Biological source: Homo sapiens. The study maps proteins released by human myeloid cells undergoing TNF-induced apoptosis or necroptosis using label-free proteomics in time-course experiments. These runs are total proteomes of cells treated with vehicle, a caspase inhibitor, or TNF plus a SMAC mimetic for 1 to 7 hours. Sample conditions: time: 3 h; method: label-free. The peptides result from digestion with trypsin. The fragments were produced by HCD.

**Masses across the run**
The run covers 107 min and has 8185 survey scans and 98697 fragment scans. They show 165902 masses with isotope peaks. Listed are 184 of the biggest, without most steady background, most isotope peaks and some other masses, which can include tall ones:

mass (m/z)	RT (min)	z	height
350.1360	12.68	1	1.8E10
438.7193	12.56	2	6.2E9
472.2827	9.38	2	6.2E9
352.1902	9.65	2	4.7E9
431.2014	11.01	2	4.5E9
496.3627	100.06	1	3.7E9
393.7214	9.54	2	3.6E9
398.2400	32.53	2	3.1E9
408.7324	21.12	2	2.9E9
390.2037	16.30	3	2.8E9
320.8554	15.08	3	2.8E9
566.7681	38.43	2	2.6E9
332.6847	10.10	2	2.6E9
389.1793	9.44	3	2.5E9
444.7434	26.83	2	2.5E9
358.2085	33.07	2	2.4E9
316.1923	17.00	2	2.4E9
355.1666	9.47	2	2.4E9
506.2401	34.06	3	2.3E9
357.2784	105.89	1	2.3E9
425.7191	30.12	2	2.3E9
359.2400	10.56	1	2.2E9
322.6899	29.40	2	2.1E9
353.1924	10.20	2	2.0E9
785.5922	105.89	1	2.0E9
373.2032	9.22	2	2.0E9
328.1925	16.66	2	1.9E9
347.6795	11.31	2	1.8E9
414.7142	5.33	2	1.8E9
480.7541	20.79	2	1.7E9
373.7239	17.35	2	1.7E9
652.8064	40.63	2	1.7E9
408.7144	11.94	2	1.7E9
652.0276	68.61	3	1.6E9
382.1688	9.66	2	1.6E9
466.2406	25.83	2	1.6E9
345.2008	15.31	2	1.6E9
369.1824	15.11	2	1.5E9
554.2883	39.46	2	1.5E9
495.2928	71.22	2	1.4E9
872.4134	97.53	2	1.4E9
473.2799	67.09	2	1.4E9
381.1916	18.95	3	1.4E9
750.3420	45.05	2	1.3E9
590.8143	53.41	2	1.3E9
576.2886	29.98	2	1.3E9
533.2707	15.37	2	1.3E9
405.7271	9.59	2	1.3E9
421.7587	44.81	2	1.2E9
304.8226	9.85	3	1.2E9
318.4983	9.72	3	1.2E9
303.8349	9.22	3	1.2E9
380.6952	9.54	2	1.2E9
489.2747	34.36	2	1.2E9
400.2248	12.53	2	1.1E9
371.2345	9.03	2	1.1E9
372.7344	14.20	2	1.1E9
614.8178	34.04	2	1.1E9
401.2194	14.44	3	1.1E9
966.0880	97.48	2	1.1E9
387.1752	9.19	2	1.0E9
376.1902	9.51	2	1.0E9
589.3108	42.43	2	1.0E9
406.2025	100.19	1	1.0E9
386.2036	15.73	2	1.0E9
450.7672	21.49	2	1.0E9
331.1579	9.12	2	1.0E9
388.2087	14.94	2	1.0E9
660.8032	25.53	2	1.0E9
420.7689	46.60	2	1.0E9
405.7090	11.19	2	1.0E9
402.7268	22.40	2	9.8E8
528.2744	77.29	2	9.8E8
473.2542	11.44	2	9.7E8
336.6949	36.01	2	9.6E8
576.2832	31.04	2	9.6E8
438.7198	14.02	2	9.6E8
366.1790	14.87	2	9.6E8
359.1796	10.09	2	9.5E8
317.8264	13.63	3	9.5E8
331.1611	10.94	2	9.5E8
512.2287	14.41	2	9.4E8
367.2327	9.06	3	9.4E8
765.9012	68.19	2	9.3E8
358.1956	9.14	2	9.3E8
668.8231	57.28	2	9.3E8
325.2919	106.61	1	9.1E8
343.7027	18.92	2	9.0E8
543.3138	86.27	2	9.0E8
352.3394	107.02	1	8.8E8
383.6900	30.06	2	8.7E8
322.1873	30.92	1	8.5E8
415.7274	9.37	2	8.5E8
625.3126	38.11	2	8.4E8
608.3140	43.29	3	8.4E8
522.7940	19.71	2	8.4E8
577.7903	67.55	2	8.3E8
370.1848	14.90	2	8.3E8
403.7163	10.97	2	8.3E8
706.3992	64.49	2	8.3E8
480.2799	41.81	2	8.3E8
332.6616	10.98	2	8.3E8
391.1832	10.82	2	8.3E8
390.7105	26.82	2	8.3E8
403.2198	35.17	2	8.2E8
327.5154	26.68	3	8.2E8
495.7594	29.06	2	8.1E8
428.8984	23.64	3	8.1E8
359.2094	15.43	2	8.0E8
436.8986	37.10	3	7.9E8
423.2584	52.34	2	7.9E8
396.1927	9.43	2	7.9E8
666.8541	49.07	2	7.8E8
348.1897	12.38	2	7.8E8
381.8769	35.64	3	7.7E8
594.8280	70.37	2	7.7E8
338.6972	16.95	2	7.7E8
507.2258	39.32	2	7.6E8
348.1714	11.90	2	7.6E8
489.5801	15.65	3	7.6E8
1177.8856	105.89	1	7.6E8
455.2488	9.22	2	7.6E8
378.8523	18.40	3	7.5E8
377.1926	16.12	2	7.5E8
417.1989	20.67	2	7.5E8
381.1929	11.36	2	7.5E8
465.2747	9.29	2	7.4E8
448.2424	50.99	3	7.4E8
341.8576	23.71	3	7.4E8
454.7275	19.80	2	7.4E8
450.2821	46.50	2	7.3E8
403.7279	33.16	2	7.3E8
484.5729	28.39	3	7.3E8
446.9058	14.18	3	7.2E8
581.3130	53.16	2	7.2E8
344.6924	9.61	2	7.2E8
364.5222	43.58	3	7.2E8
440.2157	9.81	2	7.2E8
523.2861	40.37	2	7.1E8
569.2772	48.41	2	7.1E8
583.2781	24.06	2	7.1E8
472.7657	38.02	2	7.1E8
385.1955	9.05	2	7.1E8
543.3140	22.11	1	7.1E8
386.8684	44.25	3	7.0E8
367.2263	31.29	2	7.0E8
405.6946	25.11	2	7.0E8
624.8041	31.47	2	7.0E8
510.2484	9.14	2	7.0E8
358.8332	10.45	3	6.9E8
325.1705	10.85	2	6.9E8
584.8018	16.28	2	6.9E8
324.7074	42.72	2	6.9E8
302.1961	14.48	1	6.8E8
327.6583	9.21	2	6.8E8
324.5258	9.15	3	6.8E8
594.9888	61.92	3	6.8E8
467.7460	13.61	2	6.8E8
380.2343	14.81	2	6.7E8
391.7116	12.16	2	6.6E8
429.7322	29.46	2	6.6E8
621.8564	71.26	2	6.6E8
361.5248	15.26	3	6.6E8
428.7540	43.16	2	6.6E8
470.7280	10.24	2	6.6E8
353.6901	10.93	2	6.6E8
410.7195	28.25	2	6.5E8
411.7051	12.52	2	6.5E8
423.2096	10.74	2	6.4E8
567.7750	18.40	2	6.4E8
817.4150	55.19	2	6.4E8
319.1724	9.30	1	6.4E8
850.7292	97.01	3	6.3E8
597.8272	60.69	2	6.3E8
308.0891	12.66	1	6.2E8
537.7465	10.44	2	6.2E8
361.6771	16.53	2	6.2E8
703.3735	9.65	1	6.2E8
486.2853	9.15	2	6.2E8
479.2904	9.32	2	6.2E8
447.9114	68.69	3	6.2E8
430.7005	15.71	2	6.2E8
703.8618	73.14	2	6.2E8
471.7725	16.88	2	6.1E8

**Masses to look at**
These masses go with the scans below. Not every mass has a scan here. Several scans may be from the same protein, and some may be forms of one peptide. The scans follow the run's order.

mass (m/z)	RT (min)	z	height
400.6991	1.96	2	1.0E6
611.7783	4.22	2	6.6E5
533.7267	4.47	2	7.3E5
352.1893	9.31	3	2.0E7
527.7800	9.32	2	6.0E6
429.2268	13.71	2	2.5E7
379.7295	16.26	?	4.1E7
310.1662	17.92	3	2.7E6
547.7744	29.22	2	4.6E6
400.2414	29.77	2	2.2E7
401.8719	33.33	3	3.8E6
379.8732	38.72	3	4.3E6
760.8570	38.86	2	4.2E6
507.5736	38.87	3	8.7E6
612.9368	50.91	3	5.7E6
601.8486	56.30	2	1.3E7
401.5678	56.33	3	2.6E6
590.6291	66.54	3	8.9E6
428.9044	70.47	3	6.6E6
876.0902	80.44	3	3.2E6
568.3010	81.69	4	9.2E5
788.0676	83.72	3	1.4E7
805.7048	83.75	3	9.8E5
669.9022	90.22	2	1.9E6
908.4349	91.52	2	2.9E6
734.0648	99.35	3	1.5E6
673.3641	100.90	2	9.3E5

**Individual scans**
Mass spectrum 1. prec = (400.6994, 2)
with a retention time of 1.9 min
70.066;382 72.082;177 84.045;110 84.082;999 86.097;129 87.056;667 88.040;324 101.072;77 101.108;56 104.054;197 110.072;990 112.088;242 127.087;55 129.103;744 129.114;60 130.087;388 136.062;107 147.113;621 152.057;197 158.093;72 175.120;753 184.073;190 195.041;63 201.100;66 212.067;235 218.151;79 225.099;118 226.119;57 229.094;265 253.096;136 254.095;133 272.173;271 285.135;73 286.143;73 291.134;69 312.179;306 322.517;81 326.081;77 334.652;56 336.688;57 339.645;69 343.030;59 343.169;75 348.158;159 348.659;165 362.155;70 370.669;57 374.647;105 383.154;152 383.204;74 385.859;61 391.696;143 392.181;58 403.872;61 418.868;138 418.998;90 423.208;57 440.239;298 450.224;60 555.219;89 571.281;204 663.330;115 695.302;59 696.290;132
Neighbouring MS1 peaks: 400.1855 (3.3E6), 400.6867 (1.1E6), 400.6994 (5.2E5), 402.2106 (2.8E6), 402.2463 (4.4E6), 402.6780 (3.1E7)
Candidate peptides:
* HSSEGGVK (confidence 95%)
Marked peaks:
72.082	imm V
84.045	imm E-H2O
84.082	imm K-NH3
101.108	imm K
110.072	imm H
129.103	y1-H2O+
130.087	y1-NH3+
147.113	y1+
225.099	b2+
391.696	prec-H2O++
392.181	prec-NH3++
555.219	b6+
663.330	y7+

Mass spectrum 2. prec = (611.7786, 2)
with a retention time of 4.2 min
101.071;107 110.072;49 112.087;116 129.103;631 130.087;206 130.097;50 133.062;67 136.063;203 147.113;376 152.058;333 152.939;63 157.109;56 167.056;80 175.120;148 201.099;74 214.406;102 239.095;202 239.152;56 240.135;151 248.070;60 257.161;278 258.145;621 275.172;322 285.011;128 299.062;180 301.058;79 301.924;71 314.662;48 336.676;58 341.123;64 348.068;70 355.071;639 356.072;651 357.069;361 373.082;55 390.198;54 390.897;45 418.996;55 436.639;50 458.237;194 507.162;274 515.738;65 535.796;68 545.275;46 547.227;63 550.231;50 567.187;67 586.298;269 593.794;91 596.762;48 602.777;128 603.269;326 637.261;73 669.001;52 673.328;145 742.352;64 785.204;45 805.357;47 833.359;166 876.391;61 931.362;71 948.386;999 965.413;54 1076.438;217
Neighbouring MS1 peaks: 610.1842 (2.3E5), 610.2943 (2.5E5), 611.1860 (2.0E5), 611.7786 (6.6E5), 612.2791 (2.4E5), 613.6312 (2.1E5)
Candidate peptides:
* RTAEQSC(cam)DQK (confidence 99%)
Marked peaks:
101.071	imm Q
112.087	imm R-NH3
129.103	y1-H2O+
130.087	y1-NH3+
147.113	y1+
248.070	SC(cam) internal
257.161	y2-H2O+
258.145	y2-NH3+
275.172	y2+
390.198	y3+
458.237	b4+
550.231	y4+
586.298	b5+
602.777	prec-H2O++
603.269	prec-NH3++
637.261	y5+
673.328	b6+
833.359	b7+
931.362	b8-NH3+
948.386	b8+
1076.438	b9+

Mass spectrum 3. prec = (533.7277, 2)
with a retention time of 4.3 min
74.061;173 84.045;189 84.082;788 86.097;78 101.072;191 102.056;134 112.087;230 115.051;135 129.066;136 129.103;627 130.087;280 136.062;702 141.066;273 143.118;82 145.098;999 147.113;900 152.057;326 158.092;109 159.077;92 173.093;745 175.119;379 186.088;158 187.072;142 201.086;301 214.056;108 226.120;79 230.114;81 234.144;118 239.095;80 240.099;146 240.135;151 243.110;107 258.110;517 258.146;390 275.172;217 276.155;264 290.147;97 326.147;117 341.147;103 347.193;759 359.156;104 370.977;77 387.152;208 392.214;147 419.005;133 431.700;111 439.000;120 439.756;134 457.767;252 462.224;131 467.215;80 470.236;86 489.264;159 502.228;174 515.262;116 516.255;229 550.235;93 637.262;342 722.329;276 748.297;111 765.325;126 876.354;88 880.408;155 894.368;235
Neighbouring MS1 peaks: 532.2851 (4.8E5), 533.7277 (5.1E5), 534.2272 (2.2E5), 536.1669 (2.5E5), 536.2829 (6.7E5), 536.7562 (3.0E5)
Compared with scan 2, this peptide measures about 156.10 Da lighter. Shared peaks include scan 2's y1+, y2+, y4+ and y5+.
Candidate peptides:
* TAEQSC(cam)DQK (confidence 99%)
Marked peaks:
74.061	a1+
84.045	imm E-H2O
84.082	imm K-NH3
101.072	imm Q
102.056	imm E
129.103	y1-H2O+
130.087	y1-NH3+
145.098	a2+
147.113	y1+
173.093	b2+
258.146	y2-NH3+
275.172	y2+
550.235	y4+
637.262	y5+
748.297	y6-NH3+
765.325	y6+
876.354	y7-H2O+
894.368	y7+

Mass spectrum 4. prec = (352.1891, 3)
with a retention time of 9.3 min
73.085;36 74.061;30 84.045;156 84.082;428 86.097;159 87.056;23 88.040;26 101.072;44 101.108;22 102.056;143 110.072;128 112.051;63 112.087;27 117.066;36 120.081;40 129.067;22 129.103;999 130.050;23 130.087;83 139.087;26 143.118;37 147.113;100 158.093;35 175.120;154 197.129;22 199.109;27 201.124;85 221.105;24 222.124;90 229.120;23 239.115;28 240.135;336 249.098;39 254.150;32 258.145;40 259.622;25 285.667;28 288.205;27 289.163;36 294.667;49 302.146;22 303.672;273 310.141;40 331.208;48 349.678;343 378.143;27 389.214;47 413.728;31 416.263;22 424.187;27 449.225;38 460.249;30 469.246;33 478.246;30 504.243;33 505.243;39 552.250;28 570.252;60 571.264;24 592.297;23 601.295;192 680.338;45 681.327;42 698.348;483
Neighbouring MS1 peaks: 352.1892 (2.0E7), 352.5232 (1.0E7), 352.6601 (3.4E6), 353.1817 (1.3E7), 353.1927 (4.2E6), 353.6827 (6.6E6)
Candidate peptides:
* VEKPPDNQK (confidence 99%)
Marked peaks:
74.061	y1++
84.045	imm E-H2O
84.082	imm K-NH3
87.056	imm N
88.040	imm D
101.072	imm Q
101.108	imm K
102.056	imm E
129.103	y1-H2O+
130.087	y1-NH3+
147.113	y1+
201.124	a2+
229.120	b2+
258.145	y2-NH3+
310.141	PPD internal
349.678	y6++
389.214	y3+
413.728	y7++
424.187	PPDN internal
469.246	y8-H2O++
478.246	y8++
504.243	y4+
601.295	y5+
680.338	y6-H2O+
681.327	y6-NH3+
698.348	y6+

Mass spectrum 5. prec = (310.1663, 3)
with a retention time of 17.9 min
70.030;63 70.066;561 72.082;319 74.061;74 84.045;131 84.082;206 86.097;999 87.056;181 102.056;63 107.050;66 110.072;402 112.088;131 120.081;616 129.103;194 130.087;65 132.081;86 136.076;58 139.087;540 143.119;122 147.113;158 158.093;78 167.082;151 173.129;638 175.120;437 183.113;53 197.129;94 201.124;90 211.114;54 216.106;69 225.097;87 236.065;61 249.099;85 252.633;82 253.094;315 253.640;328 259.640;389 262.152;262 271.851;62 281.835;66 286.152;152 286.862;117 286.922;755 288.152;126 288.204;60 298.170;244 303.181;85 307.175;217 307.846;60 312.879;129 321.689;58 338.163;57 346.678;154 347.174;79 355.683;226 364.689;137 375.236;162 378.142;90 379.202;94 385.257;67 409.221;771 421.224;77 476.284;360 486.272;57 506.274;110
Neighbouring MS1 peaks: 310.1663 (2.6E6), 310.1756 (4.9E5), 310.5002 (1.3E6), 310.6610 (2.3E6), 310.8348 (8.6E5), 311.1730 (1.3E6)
Candidate peptides:
* SLDHTSIR (confidence 99%)
Marked peaks:
74.061	imm T
86.097	imm L/I
110.072	imm H
112.088	imm R-NH3
158.093	y1-NH3+
173.129	a2+
175.120	y1+
183.113	b2-H2O+
201.124	b2+
288.204	y2+
298.170	y5-H2O++
307.175	y5++
355.683	y6-H2O++
364.689	y6++
375.236	y3+
476.284	y4+

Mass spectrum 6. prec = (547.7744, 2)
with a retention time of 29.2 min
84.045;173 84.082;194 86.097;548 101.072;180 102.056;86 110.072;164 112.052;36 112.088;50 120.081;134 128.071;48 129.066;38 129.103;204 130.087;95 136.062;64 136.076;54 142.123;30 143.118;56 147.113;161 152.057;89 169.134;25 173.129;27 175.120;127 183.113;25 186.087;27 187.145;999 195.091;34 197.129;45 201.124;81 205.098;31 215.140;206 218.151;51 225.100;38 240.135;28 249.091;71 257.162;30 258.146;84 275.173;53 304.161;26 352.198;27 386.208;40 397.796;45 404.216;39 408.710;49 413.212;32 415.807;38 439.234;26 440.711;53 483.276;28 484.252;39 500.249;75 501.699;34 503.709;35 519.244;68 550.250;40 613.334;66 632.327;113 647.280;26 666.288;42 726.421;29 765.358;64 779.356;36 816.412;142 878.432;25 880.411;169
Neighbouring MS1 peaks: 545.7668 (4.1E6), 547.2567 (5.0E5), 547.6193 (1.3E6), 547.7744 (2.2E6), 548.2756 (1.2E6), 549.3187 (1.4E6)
Candidate peptides:
* TITM(ox)LDEQK (confidence 99%)
Marked peaks:
84.045	imm E-H2O
84.082	imm K-NH3
86.097	imm L/I
101.072	imm Q
102.056	imm E
129.103	y1-H2O+
130.087	y1-NH3+
147.113	y1+
187.145	a2+
197.129	b2-H2O+
215.140	b2+
249.091	TM(ox) internal
257.162	y2-H2O+
258.146	y2-NH3+
275.173	y2+
386.208	y3-H2O+
404.216	y3+
408.710	y7-CH4SO++
440.711	y7++
519.244	y4+
632.327	y5+
779.356	y6+
816.412	y7-CH4SO+
880.411	y7+

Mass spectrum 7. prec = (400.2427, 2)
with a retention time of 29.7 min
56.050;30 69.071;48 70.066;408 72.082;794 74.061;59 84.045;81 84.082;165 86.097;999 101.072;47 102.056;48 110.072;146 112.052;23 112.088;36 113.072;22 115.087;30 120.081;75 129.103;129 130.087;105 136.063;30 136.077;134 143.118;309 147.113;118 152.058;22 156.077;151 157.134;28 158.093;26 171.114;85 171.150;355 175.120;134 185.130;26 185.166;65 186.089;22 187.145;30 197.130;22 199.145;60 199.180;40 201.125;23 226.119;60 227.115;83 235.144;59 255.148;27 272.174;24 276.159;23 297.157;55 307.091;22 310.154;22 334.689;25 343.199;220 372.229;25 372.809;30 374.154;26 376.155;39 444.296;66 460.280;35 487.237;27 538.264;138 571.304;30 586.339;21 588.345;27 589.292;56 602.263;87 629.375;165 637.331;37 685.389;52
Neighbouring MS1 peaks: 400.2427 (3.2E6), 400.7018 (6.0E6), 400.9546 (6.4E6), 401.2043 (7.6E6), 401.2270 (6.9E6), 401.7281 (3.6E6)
Candidate peptides:
* AVGQGVLR (confidence 40%)
* IPQALEK selected as M+1 (confidence 25%)
The fragments do not clearly separate these candidates.
Marked peaks under the best match:
72.082	imm V
84.045	imm Q-NH3
86.097	imm L/I
101.072	imm Q
112.088	imm R-NH3
143.118	a2+
158.093	y1-NH3+
171.114	b2+
175.120	y1+
186.089	GQ internal
444.296	y4+
629.375	y6+

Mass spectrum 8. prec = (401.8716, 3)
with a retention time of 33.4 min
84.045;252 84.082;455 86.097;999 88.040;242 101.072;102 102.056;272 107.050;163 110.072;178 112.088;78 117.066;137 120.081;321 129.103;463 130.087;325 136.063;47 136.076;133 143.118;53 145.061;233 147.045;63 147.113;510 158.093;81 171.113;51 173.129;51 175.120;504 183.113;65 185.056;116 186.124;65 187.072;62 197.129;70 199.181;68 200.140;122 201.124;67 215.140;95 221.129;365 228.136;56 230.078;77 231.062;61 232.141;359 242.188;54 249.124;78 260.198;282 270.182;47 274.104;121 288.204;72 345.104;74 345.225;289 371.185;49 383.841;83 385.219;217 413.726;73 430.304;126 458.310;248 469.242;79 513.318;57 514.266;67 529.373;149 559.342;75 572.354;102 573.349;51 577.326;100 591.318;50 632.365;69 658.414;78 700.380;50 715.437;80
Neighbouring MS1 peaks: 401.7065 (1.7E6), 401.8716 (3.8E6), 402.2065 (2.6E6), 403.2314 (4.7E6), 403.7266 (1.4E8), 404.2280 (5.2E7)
Candidate peptides:
* TFEGHDASVLK (confidence 99%)
Marked peaks:
84.045	imm E-H2O
84.082	imm K-NH3
86.097	imm L/I
88.040	imm D
102.056	imm E
110.072	imm H
120.081	imm F
129.103	y1-H2O+
130.087	y1-NH3+
147.113	y1+
215.140	y4-NH3++
221.129	a2+
242.188	y2-H2O+
249.124	b2+
260.198	y2+
385.219	y7++
413.726	y8++
469.242	y9-H2O++
632.365	y6+
Likely co-fragmented peptide: SGEVAVLK (2+), giving b2+ 145.061, b3+ 274.104, y4+ 430.304, y5+ 529.373, y6+ 658.414, y7+ 715.437

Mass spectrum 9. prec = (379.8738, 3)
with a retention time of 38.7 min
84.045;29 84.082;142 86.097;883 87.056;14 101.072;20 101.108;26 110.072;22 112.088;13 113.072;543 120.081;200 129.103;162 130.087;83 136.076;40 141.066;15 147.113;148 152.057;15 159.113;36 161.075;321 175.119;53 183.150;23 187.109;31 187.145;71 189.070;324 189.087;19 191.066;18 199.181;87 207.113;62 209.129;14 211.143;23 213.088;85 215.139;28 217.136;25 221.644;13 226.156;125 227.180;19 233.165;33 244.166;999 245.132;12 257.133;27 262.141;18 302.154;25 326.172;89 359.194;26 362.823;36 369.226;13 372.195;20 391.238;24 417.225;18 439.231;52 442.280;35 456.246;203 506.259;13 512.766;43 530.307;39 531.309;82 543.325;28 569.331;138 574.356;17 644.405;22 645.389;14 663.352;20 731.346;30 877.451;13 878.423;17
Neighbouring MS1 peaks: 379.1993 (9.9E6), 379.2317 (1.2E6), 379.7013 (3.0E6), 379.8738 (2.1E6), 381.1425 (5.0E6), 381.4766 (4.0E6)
Candidate peptides:
* IFSQRPFDK (confidence 99%)
Marked peaks:
84.045	imm Q-NH3
84.082	imm K-NH3
86.097	imm L/I
101.072	imm Q
101.108	imm K
112.088	imm R-NH3
120.081	imm F
129.103	y1-H2O+
130.087	y1-NH3+
147.113	y1+
233.165	a2+
262.141	y2+
439.231	y7++
506.259	y4+
512.766	y8++
877.451	y7+
Likely co-fragmented peptide: GMLPDPK (2+), giving b2+ 189.070, y2+ 244.166, b3+ 302.154, y3+ 359.194, y4+ 456.246, y5+ 569.331

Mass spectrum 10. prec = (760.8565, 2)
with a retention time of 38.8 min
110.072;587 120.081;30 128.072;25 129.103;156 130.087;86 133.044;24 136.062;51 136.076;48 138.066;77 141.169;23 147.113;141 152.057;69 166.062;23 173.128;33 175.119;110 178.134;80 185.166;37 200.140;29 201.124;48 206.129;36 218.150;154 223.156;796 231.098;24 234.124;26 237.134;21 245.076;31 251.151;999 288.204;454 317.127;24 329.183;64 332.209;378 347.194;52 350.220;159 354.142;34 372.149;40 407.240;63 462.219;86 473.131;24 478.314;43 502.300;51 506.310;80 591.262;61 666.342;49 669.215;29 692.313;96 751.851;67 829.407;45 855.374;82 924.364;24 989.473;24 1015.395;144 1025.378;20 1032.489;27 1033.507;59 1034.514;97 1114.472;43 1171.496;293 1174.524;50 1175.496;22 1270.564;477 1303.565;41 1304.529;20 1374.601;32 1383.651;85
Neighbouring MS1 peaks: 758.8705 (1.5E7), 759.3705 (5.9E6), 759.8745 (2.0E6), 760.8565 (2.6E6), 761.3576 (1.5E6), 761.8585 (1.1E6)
Candidate peptides:
* HLVGVC(cam)YTEDEAK (confidence 99%)
Marked peaks:
110.072	imm H
129.103	y1-H2O+
130.087	y1-NH3+
133.044	imm C(cam)
136.076	imm Y
147.113	y1+
200.140	y2-H2O+
201.124	y2-NH3+
218.150	y2+
223.156	a2+
231.098	TE internal
245.076	ED internal
251.151	b2+
317.127	GVC(cam) internal
329.183	y3-H2O+
332.209	b3-H2O+
347.194	y3+
350.220	b3+
407.240	b4+
462.219	y4+
478.314	a5+
506.310	b5+
591.262	y5+
666.342	b6+
692.313	y6+
751.851	prec-H2O++
829.407	b7+
855.374	y7+
1114.472	y9+
1171.496	y10+
1174.524	b10+
1270.564	y11+
1303.565	b11+
1374.601	b12+
1383.651	y12+

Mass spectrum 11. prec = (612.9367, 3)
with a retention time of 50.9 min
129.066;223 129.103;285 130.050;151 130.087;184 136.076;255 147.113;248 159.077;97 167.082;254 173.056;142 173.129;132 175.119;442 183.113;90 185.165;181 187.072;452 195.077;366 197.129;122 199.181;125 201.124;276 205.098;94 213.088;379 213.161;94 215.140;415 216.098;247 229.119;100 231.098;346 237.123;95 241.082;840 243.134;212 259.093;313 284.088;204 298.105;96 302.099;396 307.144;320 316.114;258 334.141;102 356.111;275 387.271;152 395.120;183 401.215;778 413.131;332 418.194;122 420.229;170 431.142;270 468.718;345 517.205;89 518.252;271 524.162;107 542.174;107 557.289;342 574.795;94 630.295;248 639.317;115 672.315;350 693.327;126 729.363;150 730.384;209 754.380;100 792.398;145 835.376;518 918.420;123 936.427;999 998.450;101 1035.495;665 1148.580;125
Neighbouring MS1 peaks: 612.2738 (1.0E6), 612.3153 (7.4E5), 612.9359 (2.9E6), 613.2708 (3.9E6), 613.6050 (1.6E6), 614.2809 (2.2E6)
Candidate peptides:
* EEDGEEIVTYDHLC(cam)K (confidence 99%)
Marked peaks:
129.103	y1-H2O+
130.087	y1-NH3+
136.076	imm Y
147.113	y1+
159.077	GE-CO internal
173.056	DG internal
173.129	VT-CO internal
183.113	VT-H2O internal
185.165	IV-CO internal
187.072	GE internal
201.124	VT internal
213.161	IV internal
215.140	EI-CO internal
231.098	a2+
241.082	b2-H2O+
243.134	EI internal
259.093	b2+
284.088	EDG-H2O internal
298.105	GEE-H2O internal
302.099	EDG internal
307.144	y2+
316.114	GEE internal
356.111	b3-H2O+
413.131	b4-H2O+
418.194	y6++
420.229	y3+
431.142	b4+
468.718	y7++
517.205	TYDH internal
518.252	y8++
542.174	b5-H2O+
557.289	y4+
574.795	y9++
639.317	y10++
672.315	y5+
835.376	y6+
918.420	y7-H2O+
936.427	y7+
1035.495	y8+
1148.580	y9+

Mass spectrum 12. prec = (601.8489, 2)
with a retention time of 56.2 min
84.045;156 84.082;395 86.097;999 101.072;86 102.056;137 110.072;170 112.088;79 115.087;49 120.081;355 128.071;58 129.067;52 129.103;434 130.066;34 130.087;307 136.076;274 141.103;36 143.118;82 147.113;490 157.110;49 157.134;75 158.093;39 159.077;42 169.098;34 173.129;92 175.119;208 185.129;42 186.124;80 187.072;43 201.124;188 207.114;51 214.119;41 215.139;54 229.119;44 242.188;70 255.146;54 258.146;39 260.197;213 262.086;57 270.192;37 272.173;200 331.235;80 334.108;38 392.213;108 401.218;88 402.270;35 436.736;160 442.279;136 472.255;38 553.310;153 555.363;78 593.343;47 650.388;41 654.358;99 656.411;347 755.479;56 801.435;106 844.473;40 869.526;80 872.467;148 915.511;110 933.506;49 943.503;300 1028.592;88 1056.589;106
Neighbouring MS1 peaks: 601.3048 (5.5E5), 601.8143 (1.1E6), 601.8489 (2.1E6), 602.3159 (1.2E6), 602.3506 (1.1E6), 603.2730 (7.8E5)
Candidate peptides:
* RIPADTFAALK (confidence 99%)
Marked peaks:
84.082	imm K-NH3
86.097	imm L/I
112.088	imm R-NH3
120.081	imm F
129.103	y1-H2O+
130.087	y1-NH3+
141.103	PA-CO internal
147.113	y1+
157.134	AL-CO internal
159.077	AD-CO internal
169.098	PA internal
185.129	AL internal
187.072	AD internal
242.188	y2-H2O+
260.197	y2+
270.192	b2+
331.235	y3+
392.213	b7-H2O++
401.218	b7++
402.270	y4+
436.736	b8++
472.255	b9++
553.310	b5+
593.343	prec-NH3++
650.388	y6+
654.358	b6+
801.435	b7+
844.473	a8+
872.467	b8+
915.511	a9+
933.506	y9+
943.503	b9+
1028.592	a10+
1056.589	b10+

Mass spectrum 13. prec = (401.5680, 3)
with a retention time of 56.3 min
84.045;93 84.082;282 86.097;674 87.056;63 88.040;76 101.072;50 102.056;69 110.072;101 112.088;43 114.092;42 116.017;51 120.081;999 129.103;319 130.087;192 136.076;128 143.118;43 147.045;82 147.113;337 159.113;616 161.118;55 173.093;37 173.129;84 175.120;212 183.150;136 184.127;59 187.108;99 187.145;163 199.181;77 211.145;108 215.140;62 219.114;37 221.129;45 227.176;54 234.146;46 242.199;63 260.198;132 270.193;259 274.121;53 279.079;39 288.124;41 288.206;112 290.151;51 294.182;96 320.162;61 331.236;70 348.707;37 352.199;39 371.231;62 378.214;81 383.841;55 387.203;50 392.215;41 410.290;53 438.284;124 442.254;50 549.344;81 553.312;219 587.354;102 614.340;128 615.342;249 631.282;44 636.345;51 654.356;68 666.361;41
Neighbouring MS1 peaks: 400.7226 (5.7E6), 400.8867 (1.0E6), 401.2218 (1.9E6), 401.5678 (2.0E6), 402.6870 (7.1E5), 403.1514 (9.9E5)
The same neutral mass as scan 12, at another charge and at about the same time. Shared peaks include scan 12's b2+, b5+, b6+, y1+, y2+ and y3+.
Candidate peptides:
* RIPADTFAALK (confidence 99%)
Marked peaks:
84.082	imm K-NH3
86.097	imm L/I
88.040	imm D
112.088	imm R-NH3
120.081	imm F
129.103	y1-H2O+
130.087	y1-NH3+
147.113	y1+
175.120	b3-H2O++
183.150	IP-CO internal
184.127	b3++
211.145	IP internal
219.114	FA internal
242.199	a2+
260.198	y2+
270.193	b2+
290.151	FAA internal
320.162	TFA internal
331.236	y3+
392.215	b7-H2O++
410.290	a4+
438.284	b4+
549.344	y5+
553.312	b5+
636.345	b6-H2O+
654.356	b6+

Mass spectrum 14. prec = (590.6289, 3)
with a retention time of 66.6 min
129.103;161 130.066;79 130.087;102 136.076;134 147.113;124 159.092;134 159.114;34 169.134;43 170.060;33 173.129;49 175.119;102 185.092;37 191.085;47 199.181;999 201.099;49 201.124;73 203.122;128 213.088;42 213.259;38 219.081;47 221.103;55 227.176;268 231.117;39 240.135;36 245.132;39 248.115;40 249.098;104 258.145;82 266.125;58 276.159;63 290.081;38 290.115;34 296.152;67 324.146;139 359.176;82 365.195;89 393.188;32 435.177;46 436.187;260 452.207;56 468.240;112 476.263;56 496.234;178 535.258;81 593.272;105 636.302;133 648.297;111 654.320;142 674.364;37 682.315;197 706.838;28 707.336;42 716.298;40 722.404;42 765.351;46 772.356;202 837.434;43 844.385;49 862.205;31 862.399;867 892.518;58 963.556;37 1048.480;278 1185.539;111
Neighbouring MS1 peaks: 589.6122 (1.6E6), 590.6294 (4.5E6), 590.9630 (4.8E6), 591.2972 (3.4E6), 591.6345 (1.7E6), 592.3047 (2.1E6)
Candidate peptides:
* LIMVQHWPETVC(cam)EK (confidence 99%)
Marked peaks:
129.103	y1-H2O+
130.066	y2-NH3++
130.087	y1-NH3+
147.113	y1+
159.092	imm W
173.129	TV-CO internal
199.181	a2+
201.124	TV internal
203.122	MV-CO internal
227.176	b2+
231.117	MV internal
245.132	IM internal
258.145	y2-H2O+
266.125	QH internal
276.159	y2+
290.081	C(cam)E internal
296.152	HW-CO internal
324.146	HW internal
359.176	MVQ internal
365.195	VQH internal
436.187	y3+
452.207	QHW internal
496.234	MVQH internal
535.258	y4+
593.272	y9++
636.302	y5+
648.297	y10-H2O++
706.838	y11++
707.336	y11++ isotope
716.298	PETVC(cam)E internal
722.404	b6+
765.351	y6+
772.356	y12++
844.385	y7-H2O+
862.399	y7+
1048.480	y8+
1185.539	y9+

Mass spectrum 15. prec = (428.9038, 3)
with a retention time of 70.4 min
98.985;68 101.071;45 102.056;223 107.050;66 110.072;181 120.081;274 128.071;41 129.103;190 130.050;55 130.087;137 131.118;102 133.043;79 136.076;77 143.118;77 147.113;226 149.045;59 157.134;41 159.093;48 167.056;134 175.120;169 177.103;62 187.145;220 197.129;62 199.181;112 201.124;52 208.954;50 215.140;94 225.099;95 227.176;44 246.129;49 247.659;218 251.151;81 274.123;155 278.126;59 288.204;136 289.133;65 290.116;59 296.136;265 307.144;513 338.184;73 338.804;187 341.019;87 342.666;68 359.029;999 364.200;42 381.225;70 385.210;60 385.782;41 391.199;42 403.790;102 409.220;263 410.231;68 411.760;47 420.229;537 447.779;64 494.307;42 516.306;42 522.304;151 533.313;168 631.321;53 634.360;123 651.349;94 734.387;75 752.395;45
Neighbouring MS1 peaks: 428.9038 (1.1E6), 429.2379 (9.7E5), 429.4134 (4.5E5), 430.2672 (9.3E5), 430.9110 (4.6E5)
Candidate peptides:
* ASHLLETLLC(cam)K (confidence 99%)
Marked peaks:
102.056	imm E
110.072	imm H
129.103	y1-H2O+
130.087	y1-NH3+
133.043	imm C(cam)
147.113	y1+
278.126	b3-H2O+
289.133	y2-H2O+
290.116	y2-NH3+
296.136	b3+
307.144	y2+
338.184	SHL internal
381.225	a4+
409.220	b4+
420.229	y3+
494.307	a5+
522.304	b5+
533.313	y4+
634.360	y5+
651.349	b6+
734.387	b7-H2O+
752.395	b7+

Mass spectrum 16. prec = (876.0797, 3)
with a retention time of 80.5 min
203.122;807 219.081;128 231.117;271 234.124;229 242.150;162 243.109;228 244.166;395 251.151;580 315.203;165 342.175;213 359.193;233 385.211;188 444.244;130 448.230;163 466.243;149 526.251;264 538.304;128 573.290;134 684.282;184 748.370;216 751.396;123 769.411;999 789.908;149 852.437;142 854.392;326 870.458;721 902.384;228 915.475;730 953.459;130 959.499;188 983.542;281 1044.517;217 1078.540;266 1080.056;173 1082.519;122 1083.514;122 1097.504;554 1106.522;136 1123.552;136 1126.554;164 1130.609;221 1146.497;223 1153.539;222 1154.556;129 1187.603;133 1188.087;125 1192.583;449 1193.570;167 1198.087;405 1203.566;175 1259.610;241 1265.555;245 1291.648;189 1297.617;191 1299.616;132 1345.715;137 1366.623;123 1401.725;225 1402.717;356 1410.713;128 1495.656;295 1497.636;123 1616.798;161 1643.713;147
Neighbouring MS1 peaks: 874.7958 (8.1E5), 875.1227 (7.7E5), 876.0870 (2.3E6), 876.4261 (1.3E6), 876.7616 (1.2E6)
Candidate peptides:
* IQNDC(cam)RDPPDYWTIHGLWPDK (confidence 60%)
Marked peaks:
242.150	b2+
359.193	y3+
852.437	y7+
902.384	b7+
1643.713	b13-H2O+
Likely co-fragmented peptide: SMLEVNYPMENGIVR (2+), giving b2+ 219.081, y8+ 915.475, y9+ 1078.540, y10+ 1192.583, y11+ 1291.648

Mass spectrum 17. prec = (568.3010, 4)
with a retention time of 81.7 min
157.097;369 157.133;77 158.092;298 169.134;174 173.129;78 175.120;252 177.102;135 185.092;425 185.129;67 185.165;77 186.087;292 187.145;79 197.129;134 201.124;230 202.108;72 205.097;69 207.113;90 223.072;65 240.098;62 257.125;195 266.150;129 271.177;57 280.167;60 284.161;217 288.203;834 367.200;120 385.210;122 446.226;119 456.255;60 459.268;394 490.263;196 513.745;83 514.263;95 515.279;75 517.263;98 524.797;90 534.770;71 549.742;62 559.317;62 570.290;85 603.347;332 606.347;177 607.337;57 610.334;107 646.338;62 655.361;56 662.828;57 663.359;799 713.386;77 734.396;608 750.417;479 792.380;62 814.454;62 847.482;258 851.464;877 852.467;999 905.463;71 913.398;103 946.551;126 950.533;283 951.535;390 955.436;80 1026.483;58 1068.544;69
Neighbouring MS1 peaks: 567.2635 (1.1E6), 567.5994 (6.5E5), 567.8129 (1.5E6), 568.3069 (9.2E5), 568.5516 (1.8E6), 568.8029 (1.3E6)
Candidate peptides:
* NAAYYSPHGHILVLAGFGNLR (confidence 99%)
Marked peaks:
158.092	a2+
175.120	y1+
186.087	b2+
240.098	b3-NH3+
257.125	b3+
271.177	y2-NH3+
288.203	y2+
459.268	y4+
549.742	b10++
646.338	y6-NH3+
662.828	b12++
663.359	y6+
734.396	y7+
847.482	y8+
946.551	y9+
Likely co-fragmented peptide: SPVTFLSDLR (2+), giving b2+ 185.092, b3+ 284.161, b4+ 385.210, y4+ 490.263, y5+ 603.347, y6+ 750.417, y7+ 851.464, y8+ 950.533

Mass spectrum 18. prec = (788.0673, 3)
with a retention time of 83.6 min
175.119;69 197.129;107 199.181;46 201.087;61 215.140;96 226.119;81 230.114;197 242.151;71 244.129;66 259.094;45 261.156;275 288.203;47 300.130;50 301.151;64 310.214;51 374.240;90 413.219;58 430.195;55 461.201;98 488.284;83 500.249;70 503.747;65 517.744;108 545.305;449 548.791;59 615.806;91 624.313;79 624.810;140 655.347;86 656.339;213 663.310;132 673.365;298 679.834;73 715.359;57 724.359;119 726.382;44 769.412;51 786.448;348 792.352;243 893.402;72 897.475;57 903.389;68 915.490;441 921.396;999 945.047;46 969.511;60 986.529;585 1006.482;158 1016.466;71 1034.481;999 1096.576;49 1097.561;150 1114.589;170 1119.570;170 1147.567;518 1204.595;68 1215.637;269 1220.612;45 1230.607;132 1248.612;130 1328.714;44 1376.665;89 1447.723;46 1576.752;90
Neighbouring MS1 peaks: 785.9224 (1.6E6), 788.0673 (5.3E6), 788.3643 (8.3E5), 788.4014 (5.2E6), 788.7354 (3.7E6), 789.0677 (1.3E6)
Candidate peptides:
* ERDVYEELLTQAEIQGNINK (confidence 99%)
Marked peaks:
197.129	LT-H2O internal
201.087	AE internal
215.140	LT internal
230.114	TQ internal
242.151	IQ internal
244.129	y2-NH3+
259.094	EE internal
261.156	y2+
300.130	QGN internal
301.151	TQA internal
374.240	y3+
430.195	TQAE internal
461.201	b7++
488.284	y4+
500.249	b4+
517.744	b8++
545.305	y5+
548.791	y10-H2O++
615.806	b10-H2O++
624.810	b10++
656.339	y6-NH3+
663.310	b5+
673.365	y6+
679.834	b11-H2O++
715.359	b12-H2O++
724.359	b12++
786.448	y7+
792.352	b6+
893.402	a7+
897.475	y8-H2O+
903.389	b7-H2O+
915.490	y8+
921.396	b7+
986.529	y9+
1006.482	a8+
1016.466	b8-H2O+
1034.481	b8+
1096.576	y10-H2O+
1097.561	y10-NH3+
1114.589	y10+
1119.570	a9+
1147.567	b9+
1215.637	y11+
1220.612	a10+
1230.607	b10-H2O+
1248.612	b10+
1328.714	y12+
1376.665	b11+
1576.752	b13+

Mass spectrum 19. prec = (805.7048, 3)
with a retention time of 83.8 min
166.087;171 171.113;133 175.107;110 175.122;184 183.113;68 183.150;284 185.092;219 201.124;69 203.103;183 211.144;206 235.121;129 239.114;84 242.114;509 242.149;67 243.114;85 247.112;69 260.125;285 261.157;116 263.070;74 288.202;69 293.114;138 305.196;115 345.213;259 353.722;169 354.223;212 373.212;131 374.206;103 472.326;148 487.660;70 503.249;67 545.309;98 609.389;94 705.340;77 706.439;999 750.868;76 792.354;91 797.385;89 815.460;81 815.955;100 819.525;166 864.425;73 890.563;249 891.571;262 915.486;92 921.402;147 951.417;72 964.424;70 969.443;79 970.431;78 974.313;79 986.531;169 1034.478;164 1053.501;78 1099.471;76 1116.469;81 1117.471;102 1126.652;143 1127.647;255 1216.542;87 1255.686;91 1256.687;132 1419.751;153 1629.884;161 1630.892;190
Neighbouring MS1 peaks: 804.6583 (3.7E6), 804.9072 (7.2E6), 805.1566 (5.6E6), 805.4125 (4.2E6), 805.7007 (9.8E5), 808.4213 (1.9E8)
Candidate peptides:
* ERDVYEELLTQAEIQGNINK + an iron(III) ion in place of three protons (+52.911 Da) (site open) (confidence 40%)
Marked peaks:
242.114	b4-NH3++
261.157	y2+
487.660	b7++
545.309	y5+
792.354	b6+
915.486	y8+
964.424	b16++
974.313	b7+
986.531	y9+

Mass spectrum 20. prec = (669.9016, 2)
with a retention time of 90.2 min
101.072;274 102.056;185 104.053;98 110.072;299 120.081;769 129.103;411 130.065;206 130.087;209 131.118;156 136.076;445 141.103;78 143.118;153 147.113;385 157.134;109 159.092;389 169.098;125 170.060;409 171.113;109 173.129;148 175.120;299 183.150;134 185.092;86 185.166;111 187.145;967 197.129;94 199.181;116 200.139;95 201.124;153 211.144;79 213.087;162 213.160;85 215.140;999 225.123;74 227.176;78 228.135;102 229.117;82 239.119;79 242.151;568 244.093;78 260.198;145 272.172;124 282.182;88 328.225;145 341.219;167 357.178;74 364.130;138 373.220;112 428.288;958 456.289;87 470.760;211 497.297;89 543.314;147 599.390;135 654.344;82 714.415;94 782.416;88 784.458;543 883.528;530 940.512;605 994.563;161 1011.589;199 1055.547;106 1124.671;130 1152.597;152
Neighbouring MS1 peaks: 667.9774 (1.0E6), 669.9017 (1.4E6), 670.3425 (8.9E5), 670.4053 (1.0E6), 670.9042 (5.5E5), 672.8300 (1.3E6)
Candidate peptides:
* TLLQVLQDPALK (confidence 99%)
Marked peaks:
101.072	imm Q
129.103	y1-H2O+
130.087	y1-NH3+
147.113	y1+
187.145	a2+
197.129	b2-H2O+
215.140	b2+
260.198	y2+
282.182	PAL internal
328.225	b3+
341.219	LQV internal
357.178	LQD internal
428.288	y4+
497.297	y9-H2O++
543.314	y5+
654.344	y6-NH3+
784.458	y7+
883.528	y8+
994.563	y9-NH3+
1011.589	y9+
1124.671	y10+
Likely co-fragmented peptide: WPDPEDLLTPR (2+), giving y1+ 175.120, y2+ 272.172, y3+ 373.220, y5+ 599.390, y6+ 714.415, y8+ 940.512, y9+ 1055.547, y10+ 1152.597

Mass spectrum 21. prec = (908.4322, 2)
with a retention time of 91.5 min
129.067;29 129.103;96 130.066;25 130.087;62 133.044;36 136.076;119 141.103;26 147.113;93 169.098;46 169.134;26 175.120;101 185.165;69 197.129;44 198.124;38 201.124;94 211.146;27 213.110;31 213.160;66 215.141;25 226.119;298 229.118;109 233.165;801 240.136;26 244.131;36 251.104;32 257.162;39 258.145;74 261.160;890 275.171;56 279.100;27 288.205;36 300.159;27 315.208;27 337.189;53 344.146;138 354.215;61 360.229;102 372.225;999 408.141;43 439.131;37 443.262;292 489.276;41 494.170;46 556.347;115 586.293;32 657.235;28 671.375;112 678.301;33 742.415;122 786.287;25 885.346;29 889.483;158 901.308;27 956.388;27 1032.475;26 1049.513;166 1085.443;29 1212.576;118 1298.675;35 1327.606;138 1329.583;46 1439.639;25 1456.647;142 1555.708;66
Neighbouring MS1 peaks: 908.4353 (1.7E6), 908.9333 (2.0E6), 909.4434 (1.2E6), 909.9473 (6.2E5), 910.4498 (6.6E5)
Candidate peptides:
* FLVEDYC(cam)FADLAPQK (confidence 99%)
Marked peaks:
129.103	y1-H2O+
130.087	y1-NH3+
133.044	imm C(cam)
136.076	imm Y
141.103	AP-CO internal
147.113	y1+
169.098	AP internal
185.165	LV-CO internal
198.124	PQ-CO internal
201.124	VE-CO internal
213.160	LV internal
226.119	PQ internal
229.118	VE internal
233.165	a2+
251.104	DY-CO internal
257.162	y2-H2O+
258.145	y2-NH3+
261.160	b2+
275.171	y2+
279.100	DY internal
300.159	ADL internal
344.146	VED internal
354.215	y3-H2O+
360.229	b3+
372.225	y3+
408.141	EDY internal
439.131	DYC(cam) internal
443.262	y4+
489.276	b4+
494.170	C(cam)FAD internal
556.347	y5+
586.293	b5-H2O+
671.375	y6+
742.415	y7+
889.483	y8+
1049.513	y9+
1212.576	y10+
1327.606	y11+
1456.647	y12+
1555.708	y13+

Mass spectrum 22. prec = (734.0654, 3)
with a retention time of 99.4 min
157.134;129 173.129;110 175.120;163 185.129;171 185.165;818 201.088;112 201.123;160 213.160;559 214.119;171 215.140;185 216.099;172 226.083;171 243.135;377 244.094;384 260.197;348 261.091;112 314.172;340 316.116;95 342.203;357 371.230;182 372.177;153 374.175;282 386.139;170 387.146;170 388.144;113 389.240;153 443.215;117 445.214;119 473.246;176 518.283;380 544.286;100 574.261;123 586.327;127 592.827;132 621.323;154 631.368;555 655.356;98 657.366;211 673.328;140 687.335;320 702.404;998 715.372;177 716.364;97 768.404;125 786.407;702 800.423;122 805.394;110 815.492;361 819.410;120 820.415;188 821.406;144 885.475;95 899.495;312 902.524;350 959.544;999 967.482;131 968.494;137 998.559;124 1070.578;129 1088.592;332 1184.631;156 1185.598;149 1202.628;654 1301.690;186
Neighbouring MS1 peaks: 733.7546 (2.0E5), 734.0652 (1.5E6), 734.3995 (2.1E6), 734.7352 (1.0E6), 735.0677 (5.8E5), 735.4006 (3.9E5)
Candidate peptides:
* VLEMLEALVNEGSLALEELK (confidence 99%)
Marked peaks:
157.134	AL-CO internal
173.129	SL-CO internal
185.129	AL internal
185.165	a2+
201.088	EA internal
201.123	SL internal
213.160	b2+
214.119	VN internal
215.140	LE-CO internal
216.099	NE-CO internal
226.083	NE-H2O internal
243.135	LE internal
244.094	NE internal
260.197	y2+
261.091	EM internal
314.172	LEA internal
342.203	b3+
371.230	y3-H2O+
372.177	LEE internal
374.175	LEM internal
388.144	NEGS internal
389.240	y3+
443.215	ALEE internal
445.214	MLEA internal
473.246	b4+
518.283	y4+
586.327	b5+
631.368	y5+
702.404	y6+
715.372	b6+
768.404	b7-H2O+
786.407	b7+
815.492	y7+
899.495	b8+
902.524	y8+
959.544	y9+
998.559	b9+
1070.578	y10-H2O+
1088.592	y10+
1185.598	y11-NH3+
1202.628	y11+
1301.690	y12+

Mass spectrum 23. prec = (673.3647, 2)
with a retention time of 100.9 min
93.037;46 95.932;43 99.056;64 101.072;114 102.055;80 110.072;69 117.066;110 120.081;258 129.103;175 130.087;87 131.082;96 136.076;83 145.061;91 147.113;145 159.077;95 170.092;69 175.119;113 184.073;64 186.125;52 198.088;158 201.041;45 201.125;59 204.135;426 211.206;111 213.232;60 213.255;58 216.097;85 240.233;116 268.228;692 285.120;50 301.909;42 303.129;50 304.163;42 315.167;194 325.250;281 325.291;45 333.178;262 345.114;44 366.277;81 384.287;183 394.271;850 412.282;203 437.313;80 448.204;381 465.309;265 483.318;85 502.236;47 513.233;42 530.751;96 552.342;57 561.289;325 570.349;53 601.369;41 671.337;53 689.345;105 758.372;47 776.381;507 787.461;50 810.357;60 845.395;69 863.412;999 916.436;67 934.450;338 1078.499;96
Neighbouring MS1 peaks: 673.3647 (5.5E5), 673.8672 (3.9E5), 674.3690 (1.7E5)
Candidate peptides:
* (myr)-GGSASSQLDEGK (confidence 90%)
Marked peaks:
101.072	imm Q
102.055	imm E
117.066	GS-CO internal
129.103	y1-H2O+
130.087	y1-NH3+
131.082	SA-CO internal
145.061	GS internal
147.113	y1+
159.077	SA internal
186.125	y2-H2O+
198.088	SQ-H2O internal
204.135	y2+
216.097	SQ internal
240.233	a1+
268.228	b1+
285.120	SSQ-H2O internal
303.129	SSQ internal
315.167	y3-H2O+
325.250	b2+
333.178	y3+
384.287	a3+
394.271	b3-H2O+
412.282	b3+
448.204	y4+
465.309	b4-H2O+
483.318	b4+
502.236	y10-H2O++
530.751	y11-H2O++
552.342	b5-H2O+
561.289	y5+
570.349	b5+
671.337	y6-H2O+
689.345	y6+
758.372	y7-H2O+
776.381	y7+
845.395	y8-H2O+
863.412	y8+
916.436	y9-H2O+
934.450	y9+
1078.499	y11+

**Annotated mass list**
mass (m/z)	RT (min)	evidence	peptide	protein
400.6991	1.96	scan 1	HSSEGGVK	THEMIS2
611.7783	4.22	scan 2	RTAEQSC(cam)DQK	UHRF1
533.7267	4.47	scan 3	TAEQSC(cam)DQK	UHRF1
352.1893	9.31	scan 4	VEKPPDNQK	THOC2
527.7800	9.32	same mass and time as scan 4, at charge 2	VEKPPDNQK	THOC2
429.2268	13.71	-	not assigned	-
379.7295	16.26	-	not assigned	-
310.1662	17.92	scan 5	SLDHTSIR	CYC1
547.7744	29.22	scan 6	TITM(ox)LDEQK	SNAP23
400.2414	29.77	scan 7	AVGQGVLR (only a guess)	AP5Z1, if the peptide is right
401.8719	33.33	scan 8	TFEGHDASVLK	TBL3
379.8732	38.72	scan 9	IFSQRPFDK	CEBPZ
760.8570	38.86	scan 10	HLVGVC(cam)YTEDEAK	CYC1
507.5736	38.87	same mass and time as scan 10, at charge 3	HLVGVC(cam)YTEDEAK	CYC1
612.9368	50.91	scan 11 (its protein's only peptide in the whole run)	EEDGEEIVTYDHLC(cam)K	CHURC1 (rests on one peptide)
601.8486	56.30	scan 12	RIPADTFAALK	IQGAP1
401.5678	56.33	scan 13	RIPADTFAALK	IQGAP1
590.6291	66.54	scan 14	LIMVQHWPETVC(cam)EK	RNASET2
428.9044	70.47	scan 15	ASHLLETLLC(cam)K	CEBPZ
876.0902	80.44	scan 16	IQNDC(cam)RDPPDYWTIHGLWPDK (uncertain)	RNASET2, if the peptide is right
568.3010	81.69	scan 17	NAAYYSPHGHILVLAGFGNLR	EIF2A
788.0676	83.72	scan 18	ERDVYEELLTQAEIQGNINK	IQGAP1
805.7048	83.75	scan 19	ERDVYEELLTQAEIQGNINK with an iron(III) ion in place of three protons (+52.911 Da) (unlocalised) (only a guess)	IQGAP1, if the peptide is right
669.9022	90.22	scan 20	TLLQVLQDPALK	THEMIS2
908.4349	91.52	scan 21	FLVEDYC(cam)FADLAPQK	POLD2
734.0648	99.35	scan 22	VLEMLEALVNEGSLALEELK	RILPL2
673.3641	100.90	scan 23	(myr)-GGSASSQLDEGK	NIBAN1

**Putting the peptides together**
- Scans 1 and 20: 2 peptides of Protein THEMIS2 (THEMIS2, Q5TEJ8). These scans cover residues 177-188 and 566-573 of its 643 residues.
- Scans 2 and 3: 2 peptides of E3 ubiquitin-protein ligase UHRF1 (UHRF1, Q96T88). These scans cover residues 491-500 of its 793 residues.
- Scans 5 and 10: 2 peptides of Cytochrome c1, heme protein, mitochondrial (CYC1, P08574). These scans cover residues 104-111 and 134-146 of its 325 residues.
- Scans 9 and 15: 2 peptides of CCAAT/enhancer-binding protein zeta (CEBPZ, Q03701). These scans cover residues 306-314 and 402-412 of its 1054 residues.
- Scans 12, 13 and 18: 2 peptides of Ras GTPase-activating-like protein IQGAP1 (IQGAP1, P46940). These scans cover residues 231-241 and 283-302 of its 1657 residues. Scan 19 may belong here too.